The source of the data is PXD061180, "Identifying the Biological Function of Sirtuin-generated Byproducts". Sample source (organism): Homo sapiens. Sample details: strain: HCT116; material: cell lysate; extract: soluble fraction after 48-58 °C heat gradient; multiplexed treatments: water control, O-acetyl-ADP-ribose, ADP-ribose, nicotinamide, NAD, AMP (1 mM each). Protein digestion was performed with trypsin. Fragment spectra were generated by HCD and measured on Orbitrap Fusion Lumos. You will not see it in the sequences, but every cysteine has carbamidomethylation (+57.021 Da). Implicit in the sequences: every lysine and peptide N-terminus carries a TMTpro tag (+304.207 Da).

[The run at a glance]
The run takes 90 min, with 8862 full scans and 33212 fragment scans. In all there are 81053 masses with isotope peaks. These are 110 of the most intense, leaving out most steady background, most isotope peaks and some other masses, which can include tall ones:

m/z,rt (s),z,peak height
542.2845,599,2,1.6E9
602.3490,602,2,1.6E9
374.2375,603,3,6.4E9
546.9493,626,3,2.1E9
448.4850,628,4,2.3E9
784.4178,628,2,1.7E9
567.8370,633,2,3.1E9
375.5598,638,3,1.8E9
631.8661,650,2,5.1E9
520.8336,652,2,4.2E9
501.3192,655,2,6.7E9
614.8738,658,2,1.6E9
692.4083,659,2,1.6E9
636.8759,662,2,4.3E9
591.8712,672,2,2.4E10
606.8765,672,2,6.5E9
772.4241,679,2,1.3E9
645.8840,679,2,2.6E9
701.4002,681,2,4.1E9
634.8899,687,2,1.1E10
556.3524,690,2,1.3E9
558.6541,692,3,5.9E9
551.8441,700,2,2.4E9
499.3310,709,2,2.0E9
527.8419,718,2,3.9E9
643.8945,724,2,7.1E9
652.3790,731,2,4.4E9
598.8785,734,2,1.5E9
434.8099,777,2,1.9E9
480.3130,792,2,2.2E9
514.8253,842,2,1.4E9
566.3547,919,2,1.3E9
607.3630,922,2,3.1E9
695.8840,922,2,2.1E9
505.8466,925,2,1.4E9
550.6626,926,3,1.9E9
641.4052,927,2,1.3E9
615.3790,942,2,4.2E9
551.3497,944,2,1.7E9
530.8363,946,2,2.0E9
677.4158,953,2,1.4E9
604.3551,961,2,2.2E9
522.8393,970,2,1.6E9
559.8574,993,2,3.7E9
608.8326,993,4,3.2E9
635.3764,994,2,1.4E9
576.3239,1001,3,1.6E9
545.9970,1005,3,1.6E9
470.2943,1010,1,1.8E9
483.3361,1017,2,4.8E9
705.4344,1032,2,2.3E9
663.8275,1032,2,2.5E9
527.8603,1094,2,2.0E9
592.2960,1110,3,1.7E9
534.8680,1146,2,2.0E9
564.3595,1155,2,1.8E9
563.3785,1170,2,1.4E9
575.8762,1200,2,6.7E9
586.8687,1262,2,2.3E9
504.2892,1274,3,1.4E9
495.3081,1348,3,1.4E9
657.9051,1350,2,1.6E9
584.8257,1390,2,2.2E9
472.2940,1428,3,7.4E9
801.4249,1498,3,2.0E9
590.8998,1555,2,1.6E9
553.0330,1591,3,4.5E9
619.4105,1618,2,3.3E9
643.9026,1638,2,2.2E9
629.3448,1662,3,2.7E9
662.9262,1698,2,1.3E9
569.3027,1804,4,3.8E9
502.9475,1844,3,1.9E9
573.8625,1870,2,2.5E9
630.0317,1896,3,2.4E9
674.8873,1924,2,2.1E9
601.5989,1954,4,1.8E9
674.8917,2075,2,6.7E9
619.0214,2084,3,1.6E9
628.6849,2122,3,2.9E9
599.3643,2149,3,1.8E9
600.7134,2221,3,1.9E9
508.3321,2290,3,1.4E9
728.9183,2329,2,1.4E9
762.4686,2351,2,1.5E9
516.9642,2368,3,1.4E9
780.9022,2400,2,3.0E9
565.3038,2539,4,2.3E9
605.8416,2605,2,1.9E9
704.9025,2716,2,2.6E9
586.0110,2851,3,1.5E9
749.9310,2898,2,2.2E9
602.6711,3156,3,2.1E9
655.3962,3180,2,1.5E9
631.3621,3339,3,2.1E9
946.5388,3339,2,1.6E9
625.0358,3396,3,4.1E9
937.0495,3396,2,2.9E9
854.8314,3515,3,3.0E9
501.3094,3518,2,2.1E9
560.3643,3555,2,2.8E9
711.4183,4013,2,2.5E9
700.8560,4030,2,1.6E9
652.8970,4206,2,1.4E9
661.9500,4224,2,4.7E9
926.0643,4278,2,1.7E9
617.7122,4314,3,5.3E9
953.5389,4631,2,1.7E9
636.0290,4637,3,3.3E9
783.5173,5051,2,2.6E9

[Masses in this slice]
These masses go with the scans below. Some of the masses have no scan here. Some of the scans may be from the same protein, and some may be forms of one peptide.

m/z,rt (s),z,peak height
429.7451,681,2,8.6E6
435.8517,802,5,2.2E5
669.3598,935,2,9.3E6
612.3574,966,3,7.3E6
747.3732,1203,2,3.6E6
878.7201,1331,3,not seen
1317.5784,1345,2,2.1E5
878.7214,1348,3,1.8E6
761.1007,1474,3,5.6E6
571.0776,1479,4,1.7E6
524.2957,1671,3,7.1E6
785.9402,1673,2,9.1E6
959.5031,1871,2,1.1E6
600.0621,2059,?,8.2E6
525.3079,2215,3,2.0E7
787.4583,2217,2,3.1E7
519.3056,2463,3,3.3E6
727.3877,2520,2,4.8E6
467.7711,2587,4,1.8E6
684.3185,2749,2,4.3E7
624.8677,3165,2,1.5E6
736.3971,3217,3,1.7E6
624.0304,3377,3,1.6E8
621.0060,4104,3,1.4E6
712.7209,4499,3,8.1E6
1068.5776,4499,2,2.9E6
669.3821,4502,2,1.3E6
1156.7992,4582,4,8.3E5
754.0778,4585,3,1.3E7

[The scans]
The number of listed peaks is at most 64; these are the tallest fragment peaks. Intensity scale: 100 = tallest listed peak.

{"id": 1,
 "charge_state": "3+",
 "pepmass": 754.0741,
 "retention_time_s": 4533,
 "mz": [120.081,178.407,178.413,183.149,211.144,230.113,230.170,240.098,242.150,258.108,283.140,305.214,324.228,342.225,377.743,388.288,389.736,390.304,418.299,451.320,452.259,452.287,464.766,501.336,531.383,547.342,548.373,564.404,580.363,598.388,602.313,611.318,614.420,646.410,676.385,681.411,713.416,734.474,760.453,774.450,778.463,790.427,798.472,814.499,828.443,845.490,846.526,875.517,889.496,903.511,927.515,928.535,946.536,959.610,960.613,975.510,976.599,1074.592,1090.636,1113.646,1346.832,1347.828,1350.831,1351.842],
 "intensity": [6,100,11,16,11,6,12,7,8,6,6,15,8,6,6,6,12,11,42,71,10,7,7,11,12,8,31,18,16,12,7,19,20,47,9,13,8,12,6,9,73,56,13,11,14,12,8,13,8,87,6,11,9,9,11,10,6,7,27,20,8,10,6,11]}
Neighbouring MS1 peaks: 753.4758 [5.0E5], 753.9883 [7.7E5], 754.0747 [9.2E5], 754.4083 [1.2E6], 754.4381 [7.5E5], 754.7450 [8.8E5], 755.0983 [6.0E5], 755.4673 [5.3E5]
Shortlist:
  LLDPANTQQFDDFK - confident
From: GATOR2 complex protein WDR59 (WDR59, Q6PJI9)
Peak assignments: y(1) 451.320, b(3) 646.410, b(1) 418.299, intact tag 305.214, y(4) 828.443, y(2) 598.388, b(2) 531.383, b(5) 814.499, a(1) 390.304, b(6) 928.535, y(5) 975.510, y(3) 713.416, internal PAN 283.140, imm. F 120.081

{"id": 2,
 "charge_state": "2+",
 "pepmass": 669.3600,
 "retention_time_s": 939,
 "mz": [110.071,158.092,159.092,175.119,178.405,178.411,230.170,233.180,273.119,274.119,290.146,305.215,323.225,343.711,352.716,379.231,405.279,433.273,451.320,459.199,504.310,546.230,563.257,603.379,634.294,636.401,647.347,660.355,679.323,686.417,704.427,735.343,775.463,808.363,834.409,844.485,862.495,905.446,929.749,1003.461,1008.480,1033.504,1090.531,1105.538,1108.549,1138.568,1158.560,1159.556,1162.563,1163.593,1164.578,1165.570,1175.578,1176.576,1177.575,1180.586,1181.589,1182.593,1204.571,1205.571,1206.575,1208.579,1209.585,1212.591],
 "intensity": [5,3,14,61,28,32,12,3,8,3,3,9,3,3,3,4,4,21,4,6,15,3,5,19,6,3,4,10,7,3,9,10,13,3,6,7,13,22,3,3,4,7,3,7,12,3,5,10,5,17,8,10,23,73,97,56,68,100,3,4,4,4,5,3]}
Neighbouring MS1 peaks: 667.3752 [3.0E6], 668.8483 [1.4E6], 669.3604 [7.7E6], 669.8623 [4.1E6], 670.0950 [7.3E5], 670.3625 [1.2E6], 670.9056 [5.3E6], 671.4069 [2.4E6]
Shortlist:
  QAVTASWDR - confident
From: WD repeat-containing protein 37 (WDR37, Q9Y2I8)
Peak assignments: y(1) 175.119, y(8) 905.446, b(1) 433.273, b(3) 603.379, b(8) 1163.593, b(2) 504.310, imm. W 159.092, b(6) 862.495, b(5) 775.463, p-H2O++ 660.355, y(6) 735.343, b(4) 704.427, intact tag 305.215, y(2)-NH3 273.119, b(6)-H2O 844.485, y(7) 834.409, y(3)-NH3 459.199, y(5) 634.294, y(4) 563.257, a(1) 405.279, b(4)-H2O 686.417, y(1)-NH3 158.092, y(2) 290.146, y(4)-NH3 546.230

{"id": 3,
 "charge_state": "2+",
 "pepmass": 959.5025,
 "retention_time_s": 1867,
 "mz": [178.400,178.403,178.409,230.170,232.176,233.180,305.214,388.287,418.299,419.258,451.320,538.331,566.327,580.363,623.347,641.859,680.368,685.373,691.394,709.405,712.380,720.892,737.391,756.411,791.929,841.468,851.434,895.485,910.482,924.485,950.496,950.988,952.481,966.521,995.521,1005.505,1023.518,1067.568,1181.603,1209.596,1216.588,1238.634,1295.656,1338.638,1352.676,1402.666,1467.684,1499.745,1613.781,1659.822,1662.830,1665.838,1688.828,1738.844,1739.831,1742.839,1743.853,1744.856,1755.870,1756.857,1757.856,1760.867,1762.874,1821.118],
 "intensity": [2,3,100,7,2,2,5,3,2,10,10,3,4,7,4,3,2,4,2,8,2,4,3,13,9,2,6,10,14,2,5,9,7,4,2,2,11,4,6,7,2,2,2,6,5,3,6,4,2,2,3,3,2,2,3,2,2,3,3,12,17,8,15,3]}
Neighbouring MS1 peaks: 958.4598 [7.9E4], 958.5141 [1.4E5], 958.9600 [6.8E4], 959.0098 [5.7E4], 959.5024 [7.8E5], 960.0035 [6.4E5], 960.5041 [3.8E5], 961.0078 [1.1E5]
Shortlist:
  NFGGGNTAWEEK - confident
From: Protein disulfide isomerase CRELD2 (CRELD2, Q6UXH1)
Peak assignments: b(8) 1023.518, y(1) 451.320, y(4) 895.485, b(1) 419.258, p-NH3++ 950.988, y(3) 709.405, b(7) 952.481, y(2) 580.363, b(9) 1209.596, b(10) 1338.638, b(11) 1467.684, b(6) 851.434, y(7) 1181.603, intact tag 305.214, y(10) 1352.676, p-H2O++ 950.496, y(5) 966.521, y(11) 1499.745, y(6) 1067.568, b(3) 623.347, b(2) 566.327, a(2) 538.331, b(5) 737.391, a(8) 995.521, b(4) 680.368, y(8) 1238.634, y(9) 1295.656, a(7) 924.485, y(3)-H2O 691.394, b(8)-H2O 1005.505

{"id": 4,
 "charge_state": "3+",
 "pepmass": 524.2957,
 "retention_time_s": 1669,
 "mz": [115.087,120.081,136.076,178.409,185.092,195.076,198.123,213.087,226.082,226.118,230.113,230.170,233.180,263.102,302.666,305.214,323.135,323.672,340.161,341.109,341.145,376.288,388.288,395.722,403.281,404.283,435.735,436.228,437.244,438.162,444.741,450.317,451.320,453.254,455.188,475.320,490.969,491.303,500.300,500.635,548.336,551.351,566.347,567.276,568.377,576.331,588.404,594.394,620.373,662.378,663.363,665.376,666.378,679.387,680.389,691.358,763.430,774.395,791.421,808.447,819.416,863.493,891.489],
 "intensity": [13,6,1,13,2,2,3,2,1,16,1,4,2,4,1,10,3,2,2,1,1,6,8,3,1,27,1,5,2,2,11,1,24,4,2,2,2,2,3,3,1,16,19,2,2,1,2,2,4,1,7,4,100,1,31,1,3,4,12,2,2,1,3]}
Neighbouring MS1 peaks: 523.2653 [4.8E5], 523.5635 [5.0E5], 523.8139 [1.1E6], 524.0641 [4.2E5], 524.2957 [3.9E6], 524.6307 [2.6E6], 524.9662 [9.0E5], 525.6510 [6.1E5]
Shortlist:
  VFDPQNDK - confident
From: Actin-related protein 2/3 complex subunit 3 (ARPC3, O15145)
Peak assignments: b(3) 666.378, y(3) 680.389, b(1) 404.283, y(1) 451.320, y(2) 566.347, internal PQ 226.118, b(2) 551.351, y(4)-NH3 791.421, y(5)-NH3++ 444.741, intact tag 305.214, y(3)-NH3 663.363, a(1) 376.288, imm. F 120.081, y(5)++ 453.254, internal FD 263.102, b(4) 763.430, internal PQ-CO 198.123, b(5) 891.489, y(4)-H2O++ 395.722, internal PQN 340.161, y(4) 808.447, internal DPQN 455.188, internal DP-CO 185.092, internal DP 213.087, internal DPQ 341.145, y(3)-H2O 662.378, a(5) 863.493, y(2)-H2O 548.336

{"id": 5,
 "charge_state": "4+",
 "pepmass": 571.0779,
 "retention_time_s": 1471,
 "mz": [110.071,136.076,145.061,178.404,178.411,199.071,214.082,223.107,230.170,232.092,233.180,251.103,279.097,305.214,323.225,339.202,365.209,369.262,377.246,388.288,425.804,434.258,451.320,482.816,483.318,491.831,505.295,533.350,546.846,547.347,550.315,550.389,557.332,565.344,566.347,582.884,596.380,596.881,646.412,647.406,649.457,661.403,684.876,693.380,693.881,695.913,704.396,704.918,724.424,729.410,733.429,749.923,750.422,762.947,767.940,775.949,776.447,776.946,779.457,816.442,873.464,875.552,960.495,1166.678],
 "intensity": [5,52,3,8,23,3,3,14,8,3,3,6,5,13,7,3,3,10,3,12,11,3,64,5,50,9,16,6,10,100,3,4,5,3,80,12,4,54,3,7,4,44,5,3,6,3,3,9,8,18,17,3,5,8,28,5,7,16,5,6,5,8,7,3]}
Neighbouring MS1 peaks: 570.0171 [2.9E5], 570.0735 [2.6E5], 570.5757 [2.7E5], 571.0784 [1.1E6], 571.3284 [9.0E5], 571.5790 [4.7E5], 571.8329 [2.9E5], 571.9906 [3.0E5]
Shortlist:
  KLDQVESGSYDK - confident
From: Coiled-coil domain-containing protein 186 (CCDC186, Q7Z3E2)
Peak assignments: b(4)++ 547.347, y(2) 566.347, y(1) 451.320, b(5)++ 596.881, imm. Y 136.076, b(3)++ 483.318, b(6)++ 661.403, b(9)-H2O++ 767.940, y(3) 729.410, b(8)++ 733.429, b(9)++ 776.946, internal SY-CO 223.107, intact tag 305.214, b(2)++ 425.804, b(1)++ 369.262, b(7)++ 704.918, b(8)-H2O++ 724.424, y(6) 960.495, y(4) 816.442, internal SY 251.103, internal YD 279.097, y(5) 873.464, y(3)++ 365.209, internal SG 145.061, b(7)-H2O++ 695.913, internal SGS-H2O 214.082, internal SGS 232.092

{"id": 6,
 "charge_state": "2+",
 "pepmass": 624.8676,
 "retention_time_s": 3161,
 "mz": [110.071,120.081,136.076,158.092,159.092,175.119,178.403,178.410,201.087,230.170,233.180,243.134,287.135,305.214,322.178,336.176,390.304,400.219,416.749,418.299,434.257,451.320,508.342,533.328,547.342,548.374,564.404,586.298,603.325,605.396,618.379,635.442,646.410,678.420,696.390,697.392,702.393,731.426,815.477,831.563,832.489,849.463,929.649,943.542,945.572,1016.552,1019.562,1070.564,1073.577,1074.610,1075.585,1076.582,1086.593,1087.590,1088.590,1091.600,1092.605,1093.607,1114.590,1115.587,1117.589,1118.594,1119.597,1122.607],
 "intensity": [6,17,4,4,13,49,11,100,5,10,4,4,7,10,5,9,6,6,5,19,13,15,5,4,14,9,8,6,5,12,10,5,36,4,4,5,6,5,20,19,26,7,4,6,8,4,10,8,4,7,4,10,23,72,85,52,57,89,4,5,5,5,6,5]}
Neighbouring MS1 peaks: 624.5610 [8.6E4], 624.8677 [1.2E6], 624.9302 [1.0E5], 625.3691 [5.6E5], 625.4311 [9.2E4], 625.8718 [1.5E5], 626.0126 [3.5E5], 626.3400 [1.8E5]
Shortlist:
  EIVWLER - confident
From: Ensconsin (MAP7, Q14244)
Peak assignments: y(1) 175.119, b(3) 646.410, b(4) 832.489, y(6) 815.477, b(2) 547.342, b(1) 434.257, imm. W 159.092, intact tag 305.214, b(5) 945.572, y(2)-NH3 287.135, b(6) 1074.610, y(4)-NH3 586.298, y(5) 702.393, y(3)-NH3 400.219, y(4) 603.325, y(1)-NH3 158.092

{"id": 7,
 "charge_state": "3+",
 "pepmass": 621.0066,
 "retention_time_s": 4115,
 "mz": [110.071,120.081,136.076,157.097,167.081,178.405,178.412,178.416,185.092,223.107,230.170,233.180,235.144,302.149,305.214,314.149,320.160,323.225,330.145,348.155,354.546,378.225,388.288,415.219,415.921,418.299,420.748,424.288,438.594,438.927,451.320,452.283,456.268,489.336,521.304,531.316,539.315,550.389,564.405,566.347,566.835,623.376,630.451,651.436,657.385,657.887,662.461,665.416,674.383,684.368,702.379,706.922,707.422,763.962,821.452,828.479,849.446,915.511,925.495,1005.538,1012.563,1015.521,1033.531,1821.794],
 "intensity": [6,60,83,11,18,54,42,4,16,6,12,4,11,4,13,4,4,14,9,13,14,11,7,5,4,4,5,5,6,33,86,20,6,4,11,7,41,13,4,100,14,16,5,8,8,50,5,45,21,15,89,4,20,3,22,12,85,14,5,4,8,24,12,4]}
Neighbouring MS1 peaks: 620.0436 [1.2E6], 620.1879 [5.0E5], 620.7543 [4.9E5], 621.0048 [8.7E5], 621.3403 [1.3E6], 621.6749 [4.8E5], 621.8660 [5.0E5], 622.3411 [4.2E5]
Shortlist:
  FSYFPSYVDK - confident
From: Thiosulfate sulfurtransferase/rhodanese-like domain-containing protein 2 (TSTD2, Q5T7W7)
Peak assignments: y(2) 566.347, b(3) 702.379, y(1) 451.320, b(4) 849.446, imm. Y 136.076, imm. F 120.081, y(3) 665.416, b(2) 539.315, b(6)-H2O 1015.521, a(4) 821.452, a(3) 674.383, b(1) 452.283, internal PS-H2O 167.081, internal PS 185.092, b(3)-H2O 684.368, y(5) 915.511, internal PSY 348.155, intact tag 305.214, y(4) 828.479, b(6) 1033.531, internal PS-CO 157.097, b(2)-H2O 521.304, internal PSY-H2O 330.145, y(6) 1012.563, a(1) 424.288, a(6) 1005.538

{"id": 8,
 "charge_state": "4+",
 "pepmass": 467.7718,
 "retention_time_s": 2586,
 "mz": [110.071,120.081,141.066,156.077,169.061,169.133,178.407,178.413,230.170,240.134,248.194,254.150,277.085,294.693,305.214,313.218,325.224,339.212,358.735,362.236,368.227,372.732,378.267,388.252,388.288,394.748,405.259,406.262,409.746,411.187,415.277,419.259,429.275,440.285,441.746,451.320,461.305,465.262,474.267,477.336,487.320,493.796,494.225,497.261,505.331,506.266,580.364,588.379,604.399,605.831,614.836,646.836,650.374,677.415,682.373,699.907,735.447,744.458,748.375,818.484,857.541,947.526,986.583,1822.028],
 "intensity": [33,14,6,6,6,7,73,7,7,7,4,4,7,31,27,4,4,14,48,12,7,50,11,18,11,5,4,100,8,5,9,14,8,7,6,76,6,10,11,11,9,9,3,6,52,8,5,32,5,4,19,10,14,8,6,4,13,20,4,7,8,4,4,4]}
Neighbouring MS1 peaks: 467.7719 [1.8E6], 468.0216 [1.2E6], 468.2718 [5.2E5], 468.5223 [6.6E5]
Shortlist:
  TVVT[-18.0106]GIEM[+15.9949]FHK - fairly confident
From: Elongation factor Tu, mitochondrial (TUFM, P49411)
Peak assignments: b(1) 406.262, y(1) 451.320, b(2) 505.331, imm. H 110.071, y(2) 588.379, y(2)++ 294.693, intact tag 305.214, b(5) 744.458, y(9)-CH4SO++ 650.374, imm. F 120.081, y(3) 735.447, y(5)-CH4SO++ 474.267, a(1) 378.267, a(2) 477.336, b(2)-H2O 487.320, y(5)++ 506.266, b(6) 857.541, y(4)-CH4SO++ 409.746, y(3)++ 368.227, internal EM[+15.9949] 277.085, y(4)-CH4SO 818.484, internal VT[-18.0106]G 240.134, y(4)++ 441.746, y(9)++ 682.373, y(5)-H2O++ 497.261, internal T[-18.0106]G 141.066, b(3) 604.399, internal T[-18.0106]GI 254.150, b(7) 986.583, y(5)-CH4SO 947.526

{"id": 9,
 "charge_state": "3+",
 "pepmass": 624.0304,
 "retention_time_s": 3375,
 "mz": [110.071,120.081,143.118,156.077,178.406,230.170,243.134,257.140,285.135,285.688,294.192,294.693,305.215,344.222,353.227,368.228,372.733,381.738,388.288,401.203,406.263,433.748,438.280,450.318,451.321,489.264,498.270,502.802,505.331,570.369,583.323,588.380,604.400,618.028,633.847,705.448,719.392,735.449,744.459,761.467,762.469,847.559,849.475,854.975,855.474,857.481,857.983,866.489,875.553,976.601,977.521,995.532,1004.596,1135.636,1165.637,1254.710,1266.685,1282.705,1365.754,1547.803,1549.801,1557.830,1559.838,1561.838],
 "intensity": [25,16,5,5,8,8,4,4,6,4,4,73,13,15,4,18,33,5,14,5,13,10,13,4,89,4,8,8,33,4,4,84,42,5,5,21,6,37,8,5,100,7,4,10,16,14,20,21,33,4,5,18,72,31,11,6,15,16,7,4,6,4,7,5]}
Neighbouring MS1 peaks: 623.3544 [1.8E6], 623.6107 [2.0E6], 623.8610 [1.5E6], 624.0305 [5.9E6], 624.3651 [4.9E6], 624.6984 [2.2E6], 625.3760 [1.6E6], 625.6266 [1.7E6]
Compared with scan 8, the neutral mass is about 2.01 Da heavier. Shared peaks include that scan's b(1), b(2), b(3), y(1), y(2), y(2)++, y(3) and y(3)++.
Shortlist:
  TVVTGIEMFHK - confident
From: Elongation factor Tu, mitochondrial (TUFM, P49411)
Peak assignments: b(5) 762.469, y(1) 451.321, y(2) 588.380, y(2)++ 294.693, b(7) 1004.596, b(3) 604.400, y(3) 735.449, b(2) 505.331, b(6) 875.553, b(8) 1135.636, imm. H 110.071, b(4) 705.448, y(4) 866.489, y(5) 995.532, y(3)++ 368.228, b(9) 1282.705, imm. F 120.081, y(8) 1266.685, b(1) 406.263, intact tag 305.215, y(7) 1165.637, y(4)++ 433.748, y(5)++ 498.270, b(5)-H2O 744.459, a(6) 847.559, y(9) 1365.754, internal FH 285.135, a(9) 1254.710, p-H2O+++ 618.028, y(5)-H2O 977.521, internal TGIE 401.203, y(8)++ 633.847, y(5)-H2O++ 489.264, internal FH-CO 257.140, y(2)-H2O 570.369, y(7)++ 583.323, internal IE 243.134, a(7) 976.601

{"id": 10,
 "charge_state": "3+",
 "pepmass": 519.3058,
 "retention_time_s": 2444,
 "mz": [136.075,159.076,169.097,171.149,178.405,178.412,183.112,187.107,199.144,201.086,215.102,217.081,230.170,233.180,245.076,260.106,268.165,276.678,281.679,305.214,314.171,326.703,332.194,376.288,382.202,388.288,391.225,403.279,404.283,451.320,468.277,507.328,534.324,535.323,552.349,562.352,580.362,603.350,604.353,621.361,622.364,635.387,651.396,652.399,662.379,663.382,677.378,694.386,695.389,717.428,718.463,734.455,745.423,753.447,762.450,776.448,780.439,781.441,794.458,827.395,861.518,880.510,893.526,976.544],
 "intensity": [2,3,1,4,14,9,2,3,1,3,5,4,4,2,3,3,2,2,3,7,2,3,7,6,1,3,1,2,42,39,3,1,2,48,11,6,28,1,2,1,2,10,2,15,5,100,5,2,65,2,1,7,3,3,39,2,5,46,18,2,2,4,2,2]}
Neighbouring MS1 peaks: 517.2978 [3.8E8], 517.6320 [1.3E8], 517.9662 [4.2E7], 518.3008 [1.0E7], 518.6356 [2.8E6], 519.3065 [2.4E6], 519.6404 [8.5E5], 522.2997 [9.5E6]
Shortlist: no reliable match

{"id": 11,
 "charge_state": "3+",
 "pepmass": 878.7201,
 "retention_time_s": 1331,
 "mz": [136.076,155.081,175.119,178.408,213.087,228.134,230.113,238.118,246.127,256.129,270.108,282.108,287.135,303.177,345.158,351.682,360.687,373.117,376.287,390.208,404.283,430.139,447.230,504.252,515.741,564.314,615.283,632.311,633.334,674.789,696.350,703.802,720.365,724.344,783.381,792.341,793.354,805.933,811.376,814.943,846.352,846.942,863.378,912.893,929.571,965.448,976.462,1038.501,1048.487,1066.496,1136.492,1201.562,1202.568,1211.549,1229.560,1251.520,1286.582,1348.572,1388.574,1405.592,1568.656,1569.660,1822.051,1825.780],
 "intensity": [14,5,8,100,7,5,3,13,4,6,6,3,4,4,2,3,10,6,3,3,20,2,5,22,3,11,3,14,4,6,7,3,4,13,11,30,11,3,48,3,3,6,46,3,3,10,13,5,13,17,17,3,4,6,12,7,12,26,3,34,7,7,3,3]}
Shortlist:
  VCCSPGTYGPDCLACQGGSQR - confident
From: Protein disulfide isomerase CRELD2 (CRELD2, Q6UXH1)
Peak assignments: b(4) 811.376, y(8) 863.378, y(13) 1405.592, y(7) 792.341, y(12) 1348.572, y(5) 504.252, b(1) 404.283, y(10) 1136.492, b(7) 1066.496, y(6) 632.311, imm. Y 136.076, b(7)-H2O 1048.487, b(3) 724.344, internal PGT-H2O 238.118, y(9) 976.462, b(9) 1286.582, b(8) 1229.560, a(4) 783.381, b(2) 564.314, b(6) 965.448, y(1) 175.119, y(14) isotope 1569.660, internal PD 213.087, y(11) 1251.520, a(3) 696.350, y(14) 1568.656, internal GPD 270.108, y(12)++ 674.789, internal PGT 256.129, internal PDC 373.117, b(8)-H2O 1211.549, y(4) 447.230, internal PG 155.081, a(7) 1038.501, y(2) 303.177, a(8) isotope 1202.568, a(8) 1201.562, y(3) 390.208, a(1) 376.287, y(6)-NH3 615.283, y(8)-NH3 846.352, y(13)-NH3 1388.574, internal CLA 345.158, internal GPDC 430.139

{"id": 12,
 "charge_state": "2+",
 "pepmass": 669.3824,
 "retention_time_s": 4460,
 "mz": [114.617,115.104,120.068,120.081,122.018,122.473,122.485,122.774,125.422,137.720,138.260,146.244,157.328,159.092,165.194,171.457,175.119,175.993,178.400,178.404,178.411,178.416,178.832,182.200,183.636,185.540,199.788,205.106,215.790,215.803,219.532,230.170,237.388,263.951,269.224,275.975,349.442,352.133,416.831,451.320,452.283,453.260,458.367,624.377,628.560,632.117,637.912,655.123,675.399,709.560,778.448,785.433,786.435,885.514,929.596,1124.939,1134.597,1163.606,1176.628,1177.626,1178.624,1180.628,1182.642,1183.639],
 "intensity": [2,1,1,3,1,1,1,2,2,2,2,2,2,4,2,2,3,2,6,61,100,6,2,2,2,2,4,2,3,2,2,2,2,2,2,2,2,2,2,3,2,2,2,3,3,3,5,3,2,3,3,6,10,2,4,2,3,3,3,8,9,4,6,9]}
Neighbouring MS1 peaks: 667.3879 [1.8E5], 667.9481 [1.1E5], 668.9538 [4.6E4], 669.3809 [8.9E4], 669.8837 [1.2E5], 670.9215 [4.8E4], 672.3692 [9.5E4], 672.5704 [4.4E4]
Shortlist: not identified

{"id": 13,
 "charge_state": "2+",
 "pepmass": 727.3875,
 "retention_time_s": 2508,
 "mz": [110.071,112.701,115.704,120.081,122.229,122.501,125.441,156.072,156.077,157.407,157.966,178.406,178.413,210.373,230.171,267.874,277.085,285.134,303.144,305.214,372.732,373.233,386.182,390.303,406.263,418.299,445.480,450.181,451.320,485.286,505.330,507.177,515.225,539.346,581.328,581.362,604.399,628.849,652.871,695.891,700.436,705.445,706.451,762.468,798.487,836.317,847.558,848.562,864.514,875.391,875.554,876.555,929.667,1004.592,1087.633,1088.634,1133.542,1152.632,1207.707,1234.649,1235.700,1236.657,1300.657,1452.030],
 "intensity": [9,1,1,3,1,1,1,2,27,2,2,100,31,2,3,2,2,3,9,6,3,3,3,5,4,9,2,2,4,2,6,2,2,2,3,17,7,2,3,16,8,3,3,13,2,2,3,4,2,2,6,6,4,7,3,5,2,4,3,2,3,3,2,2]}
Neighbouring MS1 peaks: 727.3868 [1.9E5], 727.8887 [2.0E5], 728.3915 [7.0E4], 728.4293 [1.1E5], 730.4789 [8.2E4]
Relative to scan 8, the neutral mass is about 414.30 Da lighter. Shared peaks include that scan's b(1), b(2) and b(3).
Shortlist:
  TVVTGIEM[+15.9949]FH - confident
From: Elongation factor Tu, mitochondrial (TUFM, P49411)
Peak assignments: y(1) 156.077, b(5) 762.468, imm. H 110.071, y(2) 303.144, b(7) 1004.592, b(3) 604.399, b(6) isotope 876.555, intact tag 305.214, b(2) 505.330, b(6) 875.554, b(1) 406.263, imm. F 120.081, a(6) 847.558, y(2)-H2O 285.134, b(8)-CH4SO 1087.633, y(3)-CH4SO 386.182, b(4) 705.445, y(4)-CH4SO 515.225, y(3) 450.181

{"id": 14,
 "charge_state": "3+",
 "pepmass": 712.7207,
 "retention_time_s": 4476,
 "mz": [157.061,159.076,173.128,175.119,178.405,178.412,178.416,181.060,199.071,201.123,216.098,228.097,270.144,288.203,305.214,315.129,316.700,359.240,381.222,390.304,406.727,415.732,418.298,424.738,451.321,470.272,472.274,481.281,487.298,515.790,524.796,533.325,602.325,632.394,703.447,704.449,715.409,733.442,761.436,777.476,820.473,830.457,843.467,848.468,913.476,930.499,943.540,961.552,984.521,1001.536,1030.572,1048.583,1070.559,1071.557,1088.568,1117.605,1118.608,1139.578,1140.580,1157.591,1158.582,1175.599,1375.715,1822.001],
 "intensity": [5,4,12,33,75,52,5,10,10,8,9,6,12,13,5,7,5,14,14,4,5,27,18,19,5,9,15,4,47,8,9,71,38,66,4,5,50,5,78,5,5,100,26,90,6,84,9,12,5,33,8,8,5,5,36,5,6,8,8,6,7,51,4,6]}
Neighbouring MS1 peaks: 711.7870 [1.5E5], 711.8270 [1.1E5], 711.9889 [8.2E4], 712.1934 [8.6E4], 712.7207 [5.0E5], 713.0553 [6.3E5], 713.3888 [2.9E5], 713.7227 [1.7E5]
Shortlist:
  IDVESLSSASQLDQALR - confident
From: Epithelial splicing regulatory protein 1 (ESRP1, Q6NXG1)
Peak assignments: b(5)-H2O 830.457, b(5) 848.468, y(8) 930.499, b(4) 761.436, b(2) 533.325, b(3) 632.394, y(11) 1175.599, y(6) 715.409, y(4) 487.298, y(5) 602.325, y(10) 1088.568, y(9) 1001.536, y(1) 175.119, y(7) 843.467, b(1) 418.298, y(3) 359.240, y(2) 288.203, internal SL-CO 173.128, b(6) 961.552, internal SQ 216.098, b(6)-H2O 943.540, y(4)-NH3 470.272, b(7)-H2O 1030.572, b(7) 1048.583, internal SL 201.123, y(11)-NH3 1158.582, internal DQA 315.129, y(8)-NH3 913.476, b(8)-H2O isotope 1118.608, y(11)-H2O 1157.591, y(10)-H2O isotope 1071.557, b(8)-H2O 1117.605, a(5) 820.473, intact tag 305.214, a(4) 733.442, y(10)-H2O 1070.559, a(1) 390.304, internal SA 159.076, y(13) 1375.715

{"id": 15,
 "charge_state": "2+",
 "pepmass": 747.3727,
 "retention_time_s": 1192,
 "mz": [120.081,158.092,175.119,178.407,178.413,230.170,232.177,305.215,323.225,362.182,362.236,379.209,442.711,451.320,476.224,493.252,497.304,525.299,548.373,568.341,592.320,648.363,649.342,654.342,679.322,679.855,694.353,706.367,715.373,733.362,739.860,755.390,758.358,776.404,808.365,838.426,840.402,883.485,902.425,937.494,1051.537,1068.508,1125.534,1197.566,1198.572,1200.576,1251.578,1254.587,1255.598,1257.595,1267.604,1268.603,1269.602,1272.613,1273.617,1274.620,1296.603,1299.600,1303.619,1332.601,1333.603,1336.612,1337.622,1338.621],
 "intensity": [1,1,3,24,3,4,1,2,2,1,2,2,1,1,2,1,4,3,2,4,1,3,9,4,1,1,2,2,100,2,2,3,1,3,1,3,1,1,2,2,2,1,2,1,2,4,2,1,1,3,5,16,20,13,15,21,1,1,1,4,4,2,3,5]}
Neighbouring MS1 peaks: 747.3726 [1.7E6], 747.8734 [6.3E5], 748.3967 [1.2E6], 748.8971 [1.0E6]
Shortlist:
  GYETM[+15.9949]VNFGR - fairly confident
From: Receptor expression-enhancing protein 3 (REEP3, Q6NUK4)
Peak assignments: p-CH4SO++ 715.373, a(2) 497.304, b(3) 654.342, y(1) 175.119, y(7)-CH4SO 776.404, b(4) 755.390, b(2) 525.299, b(5)-CH4SO 838.426, intact tag 305.215, b(6)-CH4SO 937.494, b(7)-CH4SO 1051.537, b(1) 362.236, y(4)-NH3 476.224, b(5) 902.425, y(3) 379.209, y(9)-CH4SO 1068.508, y(4) 493.252, y(3)-NH3 362.182, imm. F 120.081, y(1)-NH3 158.092, y(7) 840.402, y(5) 592.320

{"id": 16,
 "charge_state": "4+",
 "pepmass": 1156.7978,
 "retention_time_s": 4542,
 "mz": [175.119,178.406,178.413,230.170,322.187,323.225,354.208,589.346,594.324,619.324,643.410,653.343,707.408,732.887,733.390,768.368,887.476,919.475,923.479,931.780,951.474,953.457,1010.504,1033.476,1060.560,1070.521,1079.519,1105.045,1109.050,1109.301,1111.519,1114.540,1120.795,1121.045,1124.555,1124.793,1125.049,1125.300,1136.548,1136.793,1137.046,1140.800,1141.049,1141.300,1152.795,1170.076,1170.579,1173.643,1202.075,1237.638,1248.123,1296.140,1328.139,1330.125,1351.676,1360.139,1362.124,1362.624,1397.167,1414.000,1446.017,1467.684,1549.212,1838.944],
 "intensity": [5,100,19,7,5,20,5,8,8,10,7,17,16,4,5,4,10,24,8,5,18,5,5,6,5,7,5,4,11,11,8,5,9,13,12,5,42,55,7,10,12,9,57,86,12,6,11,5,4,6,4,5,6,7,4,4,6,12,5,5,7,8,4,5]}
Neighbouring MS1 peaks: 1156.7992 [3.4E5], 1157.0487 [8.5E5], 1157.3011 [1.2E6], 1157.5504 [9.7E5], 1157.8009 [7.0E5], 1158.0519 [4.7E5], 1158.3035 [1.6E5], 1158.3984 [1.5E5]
Shortlist: no confident match

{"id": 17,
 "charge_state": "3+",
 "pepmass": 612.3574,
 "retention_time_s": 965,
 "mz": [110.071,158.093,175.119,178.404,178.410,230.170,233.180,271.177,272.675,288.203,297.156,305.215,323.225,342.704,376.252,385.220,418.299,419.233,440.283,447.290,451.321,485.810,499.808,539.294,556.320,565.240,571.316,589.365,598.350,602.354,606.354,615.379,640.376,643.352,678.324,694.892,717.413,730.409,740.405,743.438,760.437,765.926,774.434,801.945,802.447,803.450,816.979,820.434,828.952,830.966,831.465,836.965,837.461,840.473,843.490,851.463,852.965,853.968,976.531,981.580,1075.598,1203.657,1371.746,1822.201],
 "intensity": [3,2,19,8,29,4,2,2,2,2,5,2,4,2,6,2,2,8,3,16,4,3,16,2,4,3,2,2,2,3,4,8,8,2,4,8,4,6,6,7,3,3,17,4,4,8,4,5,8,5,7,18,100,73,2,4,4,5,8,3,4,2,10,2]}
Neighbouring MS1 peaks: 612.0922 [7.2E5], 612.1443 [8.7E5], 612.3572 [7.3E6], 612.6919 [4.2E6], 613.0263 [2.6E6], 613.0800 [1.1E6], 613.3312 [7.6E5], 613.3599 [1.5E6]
Shortlist:
  AAPAQVRPPSPGNIR - confident
From: Ensconsin (MAP7, Q14244)
Peak assignments: y(8) 837.461, y(1) 175.119, b(13)++ 774.434, b(7)++ 499.808, b(2) 447.290, y(13)-NH3 1371.746, y(9)-NH3 976.531, y(8)++ 419.233, b(4) 615.379, b(10)++ 640.376, y(13)++ 694.892, b(5) 743.438, y(14)++ 730.409, b(1) 376.252, y(7) 740.405, internal PAQ 297.156, y(8)-NH3 820.434, y(5) 556.320, y(10)-NH3 1075.598, b(12)++ 717.413, p-H2O+++ 606.354, b(7)-NH3 981.580, b(13)-NH3++ 765.926, y(11)-NH3 1203.657, intact tag 305.215, y(2) 288.203, y(3)-NH3 385.220, y(2)-NH3 271.177, y(5)-NH3 539.294, y(6) 643.352, y(1)-NH3 158.093

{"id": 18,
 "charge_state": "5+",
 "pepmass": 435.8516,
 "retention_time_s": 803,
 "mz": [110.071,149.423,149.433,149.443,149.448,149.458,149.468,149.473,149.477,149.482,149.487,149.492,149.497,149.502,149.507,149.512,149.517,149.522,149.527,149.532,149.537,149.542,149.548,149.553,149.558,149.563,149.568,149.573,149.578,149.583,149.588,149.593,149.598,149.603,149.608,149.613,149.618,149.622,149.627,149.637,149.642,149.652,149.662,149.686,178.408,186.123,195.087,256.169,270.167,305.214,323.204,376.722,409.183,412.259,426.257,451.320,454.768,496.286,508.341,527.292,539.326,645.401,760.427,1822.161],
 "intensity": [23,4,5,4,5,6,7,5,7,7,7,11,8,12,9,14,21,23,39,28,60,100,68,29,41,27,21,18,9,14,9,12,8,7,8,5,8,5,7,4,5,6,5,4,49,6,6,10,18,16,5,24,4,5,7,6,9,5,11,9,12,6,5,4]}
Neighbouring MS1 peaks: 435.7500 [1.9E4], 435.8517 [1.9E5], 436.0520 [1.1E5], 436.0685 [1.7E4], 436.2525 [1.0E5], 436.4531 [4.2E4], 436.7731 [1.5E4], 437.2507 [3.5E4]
Shortlist:
  PHVNVGTIGHVDHGK - fairly confident
From: Elongation factor Tu, mitochondrial (TUFM, P49411)
Peak assignments: b(4)++ 376.722, imm. H 110.071, b(2)++ 270.167, intact tag 305.214, b(2) 539.326, y(2) 508.341, b(6)++ 454.768, y(7)++ 527.292, b(5)++ 426.257, y(3) 645.401, y(1) 451.320, b(7)-H2O++ 496.286, y(3)++ 323.204, y(4) 760.427

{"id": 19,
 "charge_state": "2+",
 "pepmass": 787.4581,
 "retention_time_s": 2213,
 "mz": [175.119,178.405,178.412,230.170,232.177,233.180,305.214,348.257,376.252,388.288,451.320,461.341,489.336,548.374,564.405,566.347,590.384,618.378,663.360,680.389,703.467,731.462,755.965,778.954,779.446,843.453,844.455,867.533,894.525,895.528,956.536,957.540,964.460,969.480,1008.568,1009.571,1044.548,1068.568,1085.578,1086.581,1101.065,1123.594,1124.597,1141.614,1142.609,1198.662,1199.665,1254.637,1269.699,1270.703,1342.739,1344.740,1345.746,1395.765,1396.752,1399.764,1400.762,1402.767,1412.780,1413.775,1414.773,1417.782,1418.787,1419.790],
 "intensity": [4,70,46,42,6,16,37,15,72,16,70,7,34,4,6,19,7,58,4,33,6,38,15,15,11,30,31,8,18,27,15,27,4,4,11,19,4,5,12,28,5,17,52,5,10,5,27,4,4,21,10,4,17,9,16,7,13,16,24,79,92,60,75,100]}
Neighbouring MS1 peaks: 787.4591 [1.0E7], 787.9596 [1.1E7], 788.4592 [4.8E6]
Shortlist:
  AIELYNDK - confident
From: Ubiquitin thioesterase otulin (OTULIN, Q96BN8)
Peak assignments: b(1) 376.252, y(1) 451.320, b(3) 618.378, b(4) 731.462, intact tag 305.214, b(2) 489.336, y(3) 680.389, y(4) isotope 844.455, y(4) 843.453, y(2) 566.347, b(5) 894.525, b(7) 1123.594, y(5) 956.536, a(1) 348.257, y(6) 1085.578, b(6) 1008.568, a(2) 461.341, a(3) 590.384, a(4) 703.467, y(7) 1198.662, y(3)-NH3 663.360

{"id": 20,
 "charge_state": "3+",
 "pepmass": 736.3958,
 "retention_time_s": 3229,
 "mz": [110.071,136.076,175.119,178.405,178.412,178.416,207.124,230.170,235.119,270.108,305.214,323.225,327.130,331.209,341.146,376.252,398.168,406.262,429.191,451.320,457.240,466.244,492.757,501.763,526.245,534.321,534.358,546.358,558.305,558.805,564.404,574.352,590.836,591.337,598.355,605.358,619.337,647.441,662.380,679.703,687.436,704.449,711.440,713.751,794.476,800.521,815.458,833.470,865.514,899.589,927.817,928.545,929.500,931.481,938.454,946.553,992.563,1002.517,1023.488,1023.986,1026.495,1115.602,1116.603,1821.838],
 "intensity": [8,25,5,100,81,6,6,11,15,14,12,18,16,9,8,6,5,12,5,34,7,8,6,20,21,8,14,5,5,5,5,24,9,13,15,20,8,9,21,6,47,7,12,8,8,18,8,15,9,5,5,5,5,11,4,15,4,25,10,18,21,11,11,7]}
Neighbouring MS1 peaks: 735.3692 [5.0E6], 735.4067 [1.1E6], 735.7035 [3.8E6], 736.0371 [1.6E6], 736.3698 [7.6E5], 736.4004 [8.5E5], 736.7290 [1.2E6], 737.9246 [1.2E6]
Shortlist:
  AGTAGPGDALYAM[+15.9949]LM[+15.9949]K - confident
From: Tumor necrosis factor receptor superfamily member 10A (TNFRSF10A, O00220)
Peak assignments: y(1) 451.320, b(9) 1002.517, imm. Y 136.076, b(5) 662.380, b(4) 605.358, internal GPGD 327.130, y(2) 598.355, y(2)-CH4SO 534.358, internal PGD 270.108, intact tag 305.214, y(3) 711.440, b(10) isotope 1116.603, b(10) 1115.602, b(8) 931.481, y(5)-CH4SO 865.514, y(3)-CH4SO 647.441, internal PGDA 341.146, y(4)-CH4SO 794.476, b(3) 534.321, b(1) 376.252

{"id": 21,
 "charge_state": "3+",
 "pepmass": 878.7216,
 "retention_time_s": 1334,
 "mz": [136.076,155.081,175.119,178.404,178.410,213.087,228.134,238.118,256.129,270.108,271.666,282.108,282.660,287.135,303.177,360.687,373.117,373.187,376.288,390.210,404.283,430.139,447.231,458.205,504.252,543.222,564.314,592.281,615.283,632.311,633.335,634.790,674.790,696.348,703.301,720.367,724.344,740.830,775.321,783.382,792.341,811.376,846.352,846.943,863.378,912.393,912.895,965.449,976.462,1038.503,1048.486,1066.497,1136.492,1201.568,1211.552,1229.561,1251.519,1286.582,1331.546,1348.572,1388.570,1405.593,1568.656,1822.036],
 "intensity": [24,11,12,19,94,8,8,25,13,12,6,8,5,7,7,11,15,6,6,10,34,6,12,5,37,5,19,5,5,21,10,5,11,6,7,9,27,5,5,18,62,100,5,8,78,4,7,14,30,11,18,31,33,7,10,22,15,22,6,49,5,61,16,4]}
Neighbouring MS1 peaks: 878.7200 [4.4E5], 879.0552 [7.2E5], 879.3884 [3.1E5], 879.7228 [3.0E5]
The same precursor as scan 11 and at about the same time. Recurring here: that scan's y(8), y(9), y(10), y(11), y(12), y(12)++, y(13) and y(14).
Shortlist:
  VCCSPGTYGPDCLACQGGSQR - confident
From: Protein disulfide isomerase CRELD2 (CRELD2, Q6UXH1)
Peak assignments: b(4) 811.376, y(8) 863.378, y(7) 792.341, y(13) 1405.593, y(12) 1348.572, y(5) 504.252, b(1) 404.283, y(10) 1136.492, b(7) 1066.497, y(9) 976.462, b(3) 724.344, internal PGT-H2O 238.118, imm. Y 136.076, b(9) 1286.582, b(8) 1229.561, y(6) 632.311, b(2) 564.314, b(7)-H2O 1048.486, a(4) 783.382, y(14) 1568.656, internal PDC 373.117, y(11) 1251.519, b(6) 965.449, internal PGT 256.129, internal GPD 270.108, y(1) 175.119, y(4) 447.231, y(12)++ 674.790, internal PG 155.081, a(7) 1038.503, b(8)-H2O 1211.552, y(3) 390.210, internal PD 213.087, y(17)++ isotope 912.895, y(13)++ 703.301, y(2) 303.177, a(8) 1201.568, internal GPDC 430.139, a(3) 696.348, a(1) 376.288, y(12)-NH3 1331.546, y(3)-NH3 373.187, y(6)-NH3 615.283, y(8)-NH3 846.352, y(7)-NH3 775.321, y(13)-NH3 1388.570, y(17)++ 912.393

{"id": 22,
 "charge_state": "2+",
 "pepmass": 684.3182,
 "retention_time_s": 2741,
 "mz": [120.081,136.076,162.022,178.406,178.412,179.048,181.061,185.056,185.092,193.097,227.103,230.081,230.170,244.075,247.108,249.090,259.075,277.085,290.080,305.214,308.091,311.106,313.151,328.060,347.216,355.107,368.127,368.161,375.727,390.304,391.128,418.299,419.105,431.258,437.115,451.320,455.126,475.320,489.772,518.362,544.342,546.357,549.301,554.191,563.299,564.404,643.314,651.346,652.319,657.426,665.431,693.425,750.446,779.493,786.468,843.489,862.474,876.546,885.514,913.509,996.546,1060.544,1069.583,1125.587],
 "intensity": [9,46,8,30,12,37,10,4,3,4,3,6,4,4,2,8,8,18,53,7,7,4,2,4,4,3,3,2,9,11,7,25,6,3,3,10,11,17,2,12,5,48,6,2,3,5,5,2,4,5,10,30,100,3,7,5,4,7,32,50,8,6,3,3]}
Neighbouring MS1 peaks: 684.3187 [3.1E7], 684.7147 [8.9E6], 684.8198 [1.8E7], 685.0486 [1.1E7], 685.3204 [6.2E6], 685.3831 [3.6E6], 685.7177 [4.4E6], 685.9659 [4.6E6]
Shortlist:
  IGAFGYM[+15.9949]EC - confident
From: Transforming protein RhoA (RHOA, P61586)
Peak assignments: b(5) 750.446, y(2)-H2O 290.080, b(6) 913.509, b(3) 546.357, imm. Y 136.076, y(1) 179.048, a(6) 885.514, b(4) 693.425, b(1) 418.299, internal M[+15.9949]E 277.085, b(2) 475.320, a(3) 518.362, a(1) 390.304, y(3) 455.126, a(4) 665.431, imm. F 120.081, internal M[+15.9949]E-CO 249.090, internal M[+15.9949]E-H2O 259.075, b(7)-CH4SO 996.546, y(2) 308.091, intact tag 305.214, y(3)-CH4SO 391.128, b(7) 1060.544, p-CH4SO++ 652.319, internal YM[+15.9949] 311.106, y(3)-H2O 437.115, b(8)-CH4SO 1125.587, internal GYM[+15.9949] 368.127, internal FGY 368.161, y(4)-CH4SO 554.191

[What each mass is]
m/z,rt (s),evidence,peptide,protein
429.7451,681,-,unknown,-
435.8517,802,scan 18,PHVNVGTIGHVDHGK,TUFM
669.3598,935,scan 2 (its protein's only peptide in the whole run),QAVTASWDR,WDR37 (rests on one peptide)
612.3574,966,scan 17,AAPAQVRPPSPGNIR,MAP7
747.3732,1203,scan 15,GYETM[+15.9949]VNFGR,REEP3
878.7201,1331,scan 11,VCCSPGTYGPDCLACQGGSQR,CRELD2
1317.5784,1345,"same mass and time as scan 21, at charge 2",VCCSPGTYGPDCLACQGGSQR,CRELD2
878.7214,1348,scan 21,VCCSPGTYGPDCLACQGGSQR,CRELD2
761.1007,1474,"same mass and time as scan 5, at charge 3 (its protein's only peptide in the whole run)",KLDQVESGSYDK,CCDC186 (rests on one peptide)
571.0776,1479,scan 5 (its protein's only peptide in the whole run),KLDQVESGSYDK,CCDC186 (rests on one peptide)
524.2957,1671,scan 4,VFDPQNDK,ARPC3
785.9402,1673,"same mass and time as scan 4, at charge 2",VFDPQNDK,ARPC3
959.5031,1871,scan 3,NFGGGNTAWEEK,CRELD2
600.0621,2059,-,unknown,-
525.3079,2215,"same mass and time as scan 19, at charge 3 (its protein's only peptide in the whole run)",AIELYNDK,OTULIN (rests on one peptide)
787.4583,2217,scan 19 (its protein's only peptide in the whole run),AIELYNDK,OTULIN (rests on one peptide)
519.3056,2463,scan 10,unknown,-
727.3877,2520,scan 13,TVVTGIEM[+15.9949]FH,TUFM
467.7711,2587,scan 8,TVVT[-18.0106]GIEM[+15.9949]FHK,TUFM
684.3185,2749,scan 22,IGAFGYM[+15.9949]EC,RHOA
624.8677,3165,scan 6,EIVWLER,MAP7
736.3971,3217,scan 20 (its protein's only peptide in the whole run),AGTAGPGDALYAM[+15.9949]LM[+15.9949]K,TNFRSF10A (rests on one peptide)
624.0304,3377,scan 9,TVVTGIEMFHK,TUFM
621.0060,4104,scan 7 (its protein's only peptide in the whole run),FSYFPSYVDK,TSTD2 (rests on one peptide)
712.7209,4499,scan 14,IDVESLSSASQLDQALR,ESRP1
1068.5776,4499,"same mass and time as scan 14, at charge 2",IDVESLSSASQLDQALR,ESRP1
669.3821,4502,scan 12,unknown,-
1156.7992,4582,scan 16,unknown,-
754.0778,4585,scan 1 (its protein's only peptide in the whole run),LLDPANTQQFDDFK,WDR59 (rests on one peptide)

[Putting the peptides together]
- Scans 3, 11 and 21: 2 peptides of Protein disulfide isomerase CRELD2 (CRELD2, Q6UXH1). These scans cover residues 52-63 and 126-146 of its 353 residues.
- Scans 6 and 17: 2 peptides of Ensconsin (MAP7, Q14244). These scans cover residues 85-91 and 356-370 of its 749 residues.
- Scans 8, 9, 13 and 18: 3 peptides of Elongation factor Tu, mitochondrial (TUFM, P49411). These scans cover residues 59-73 and 304-314 of its 455 residues.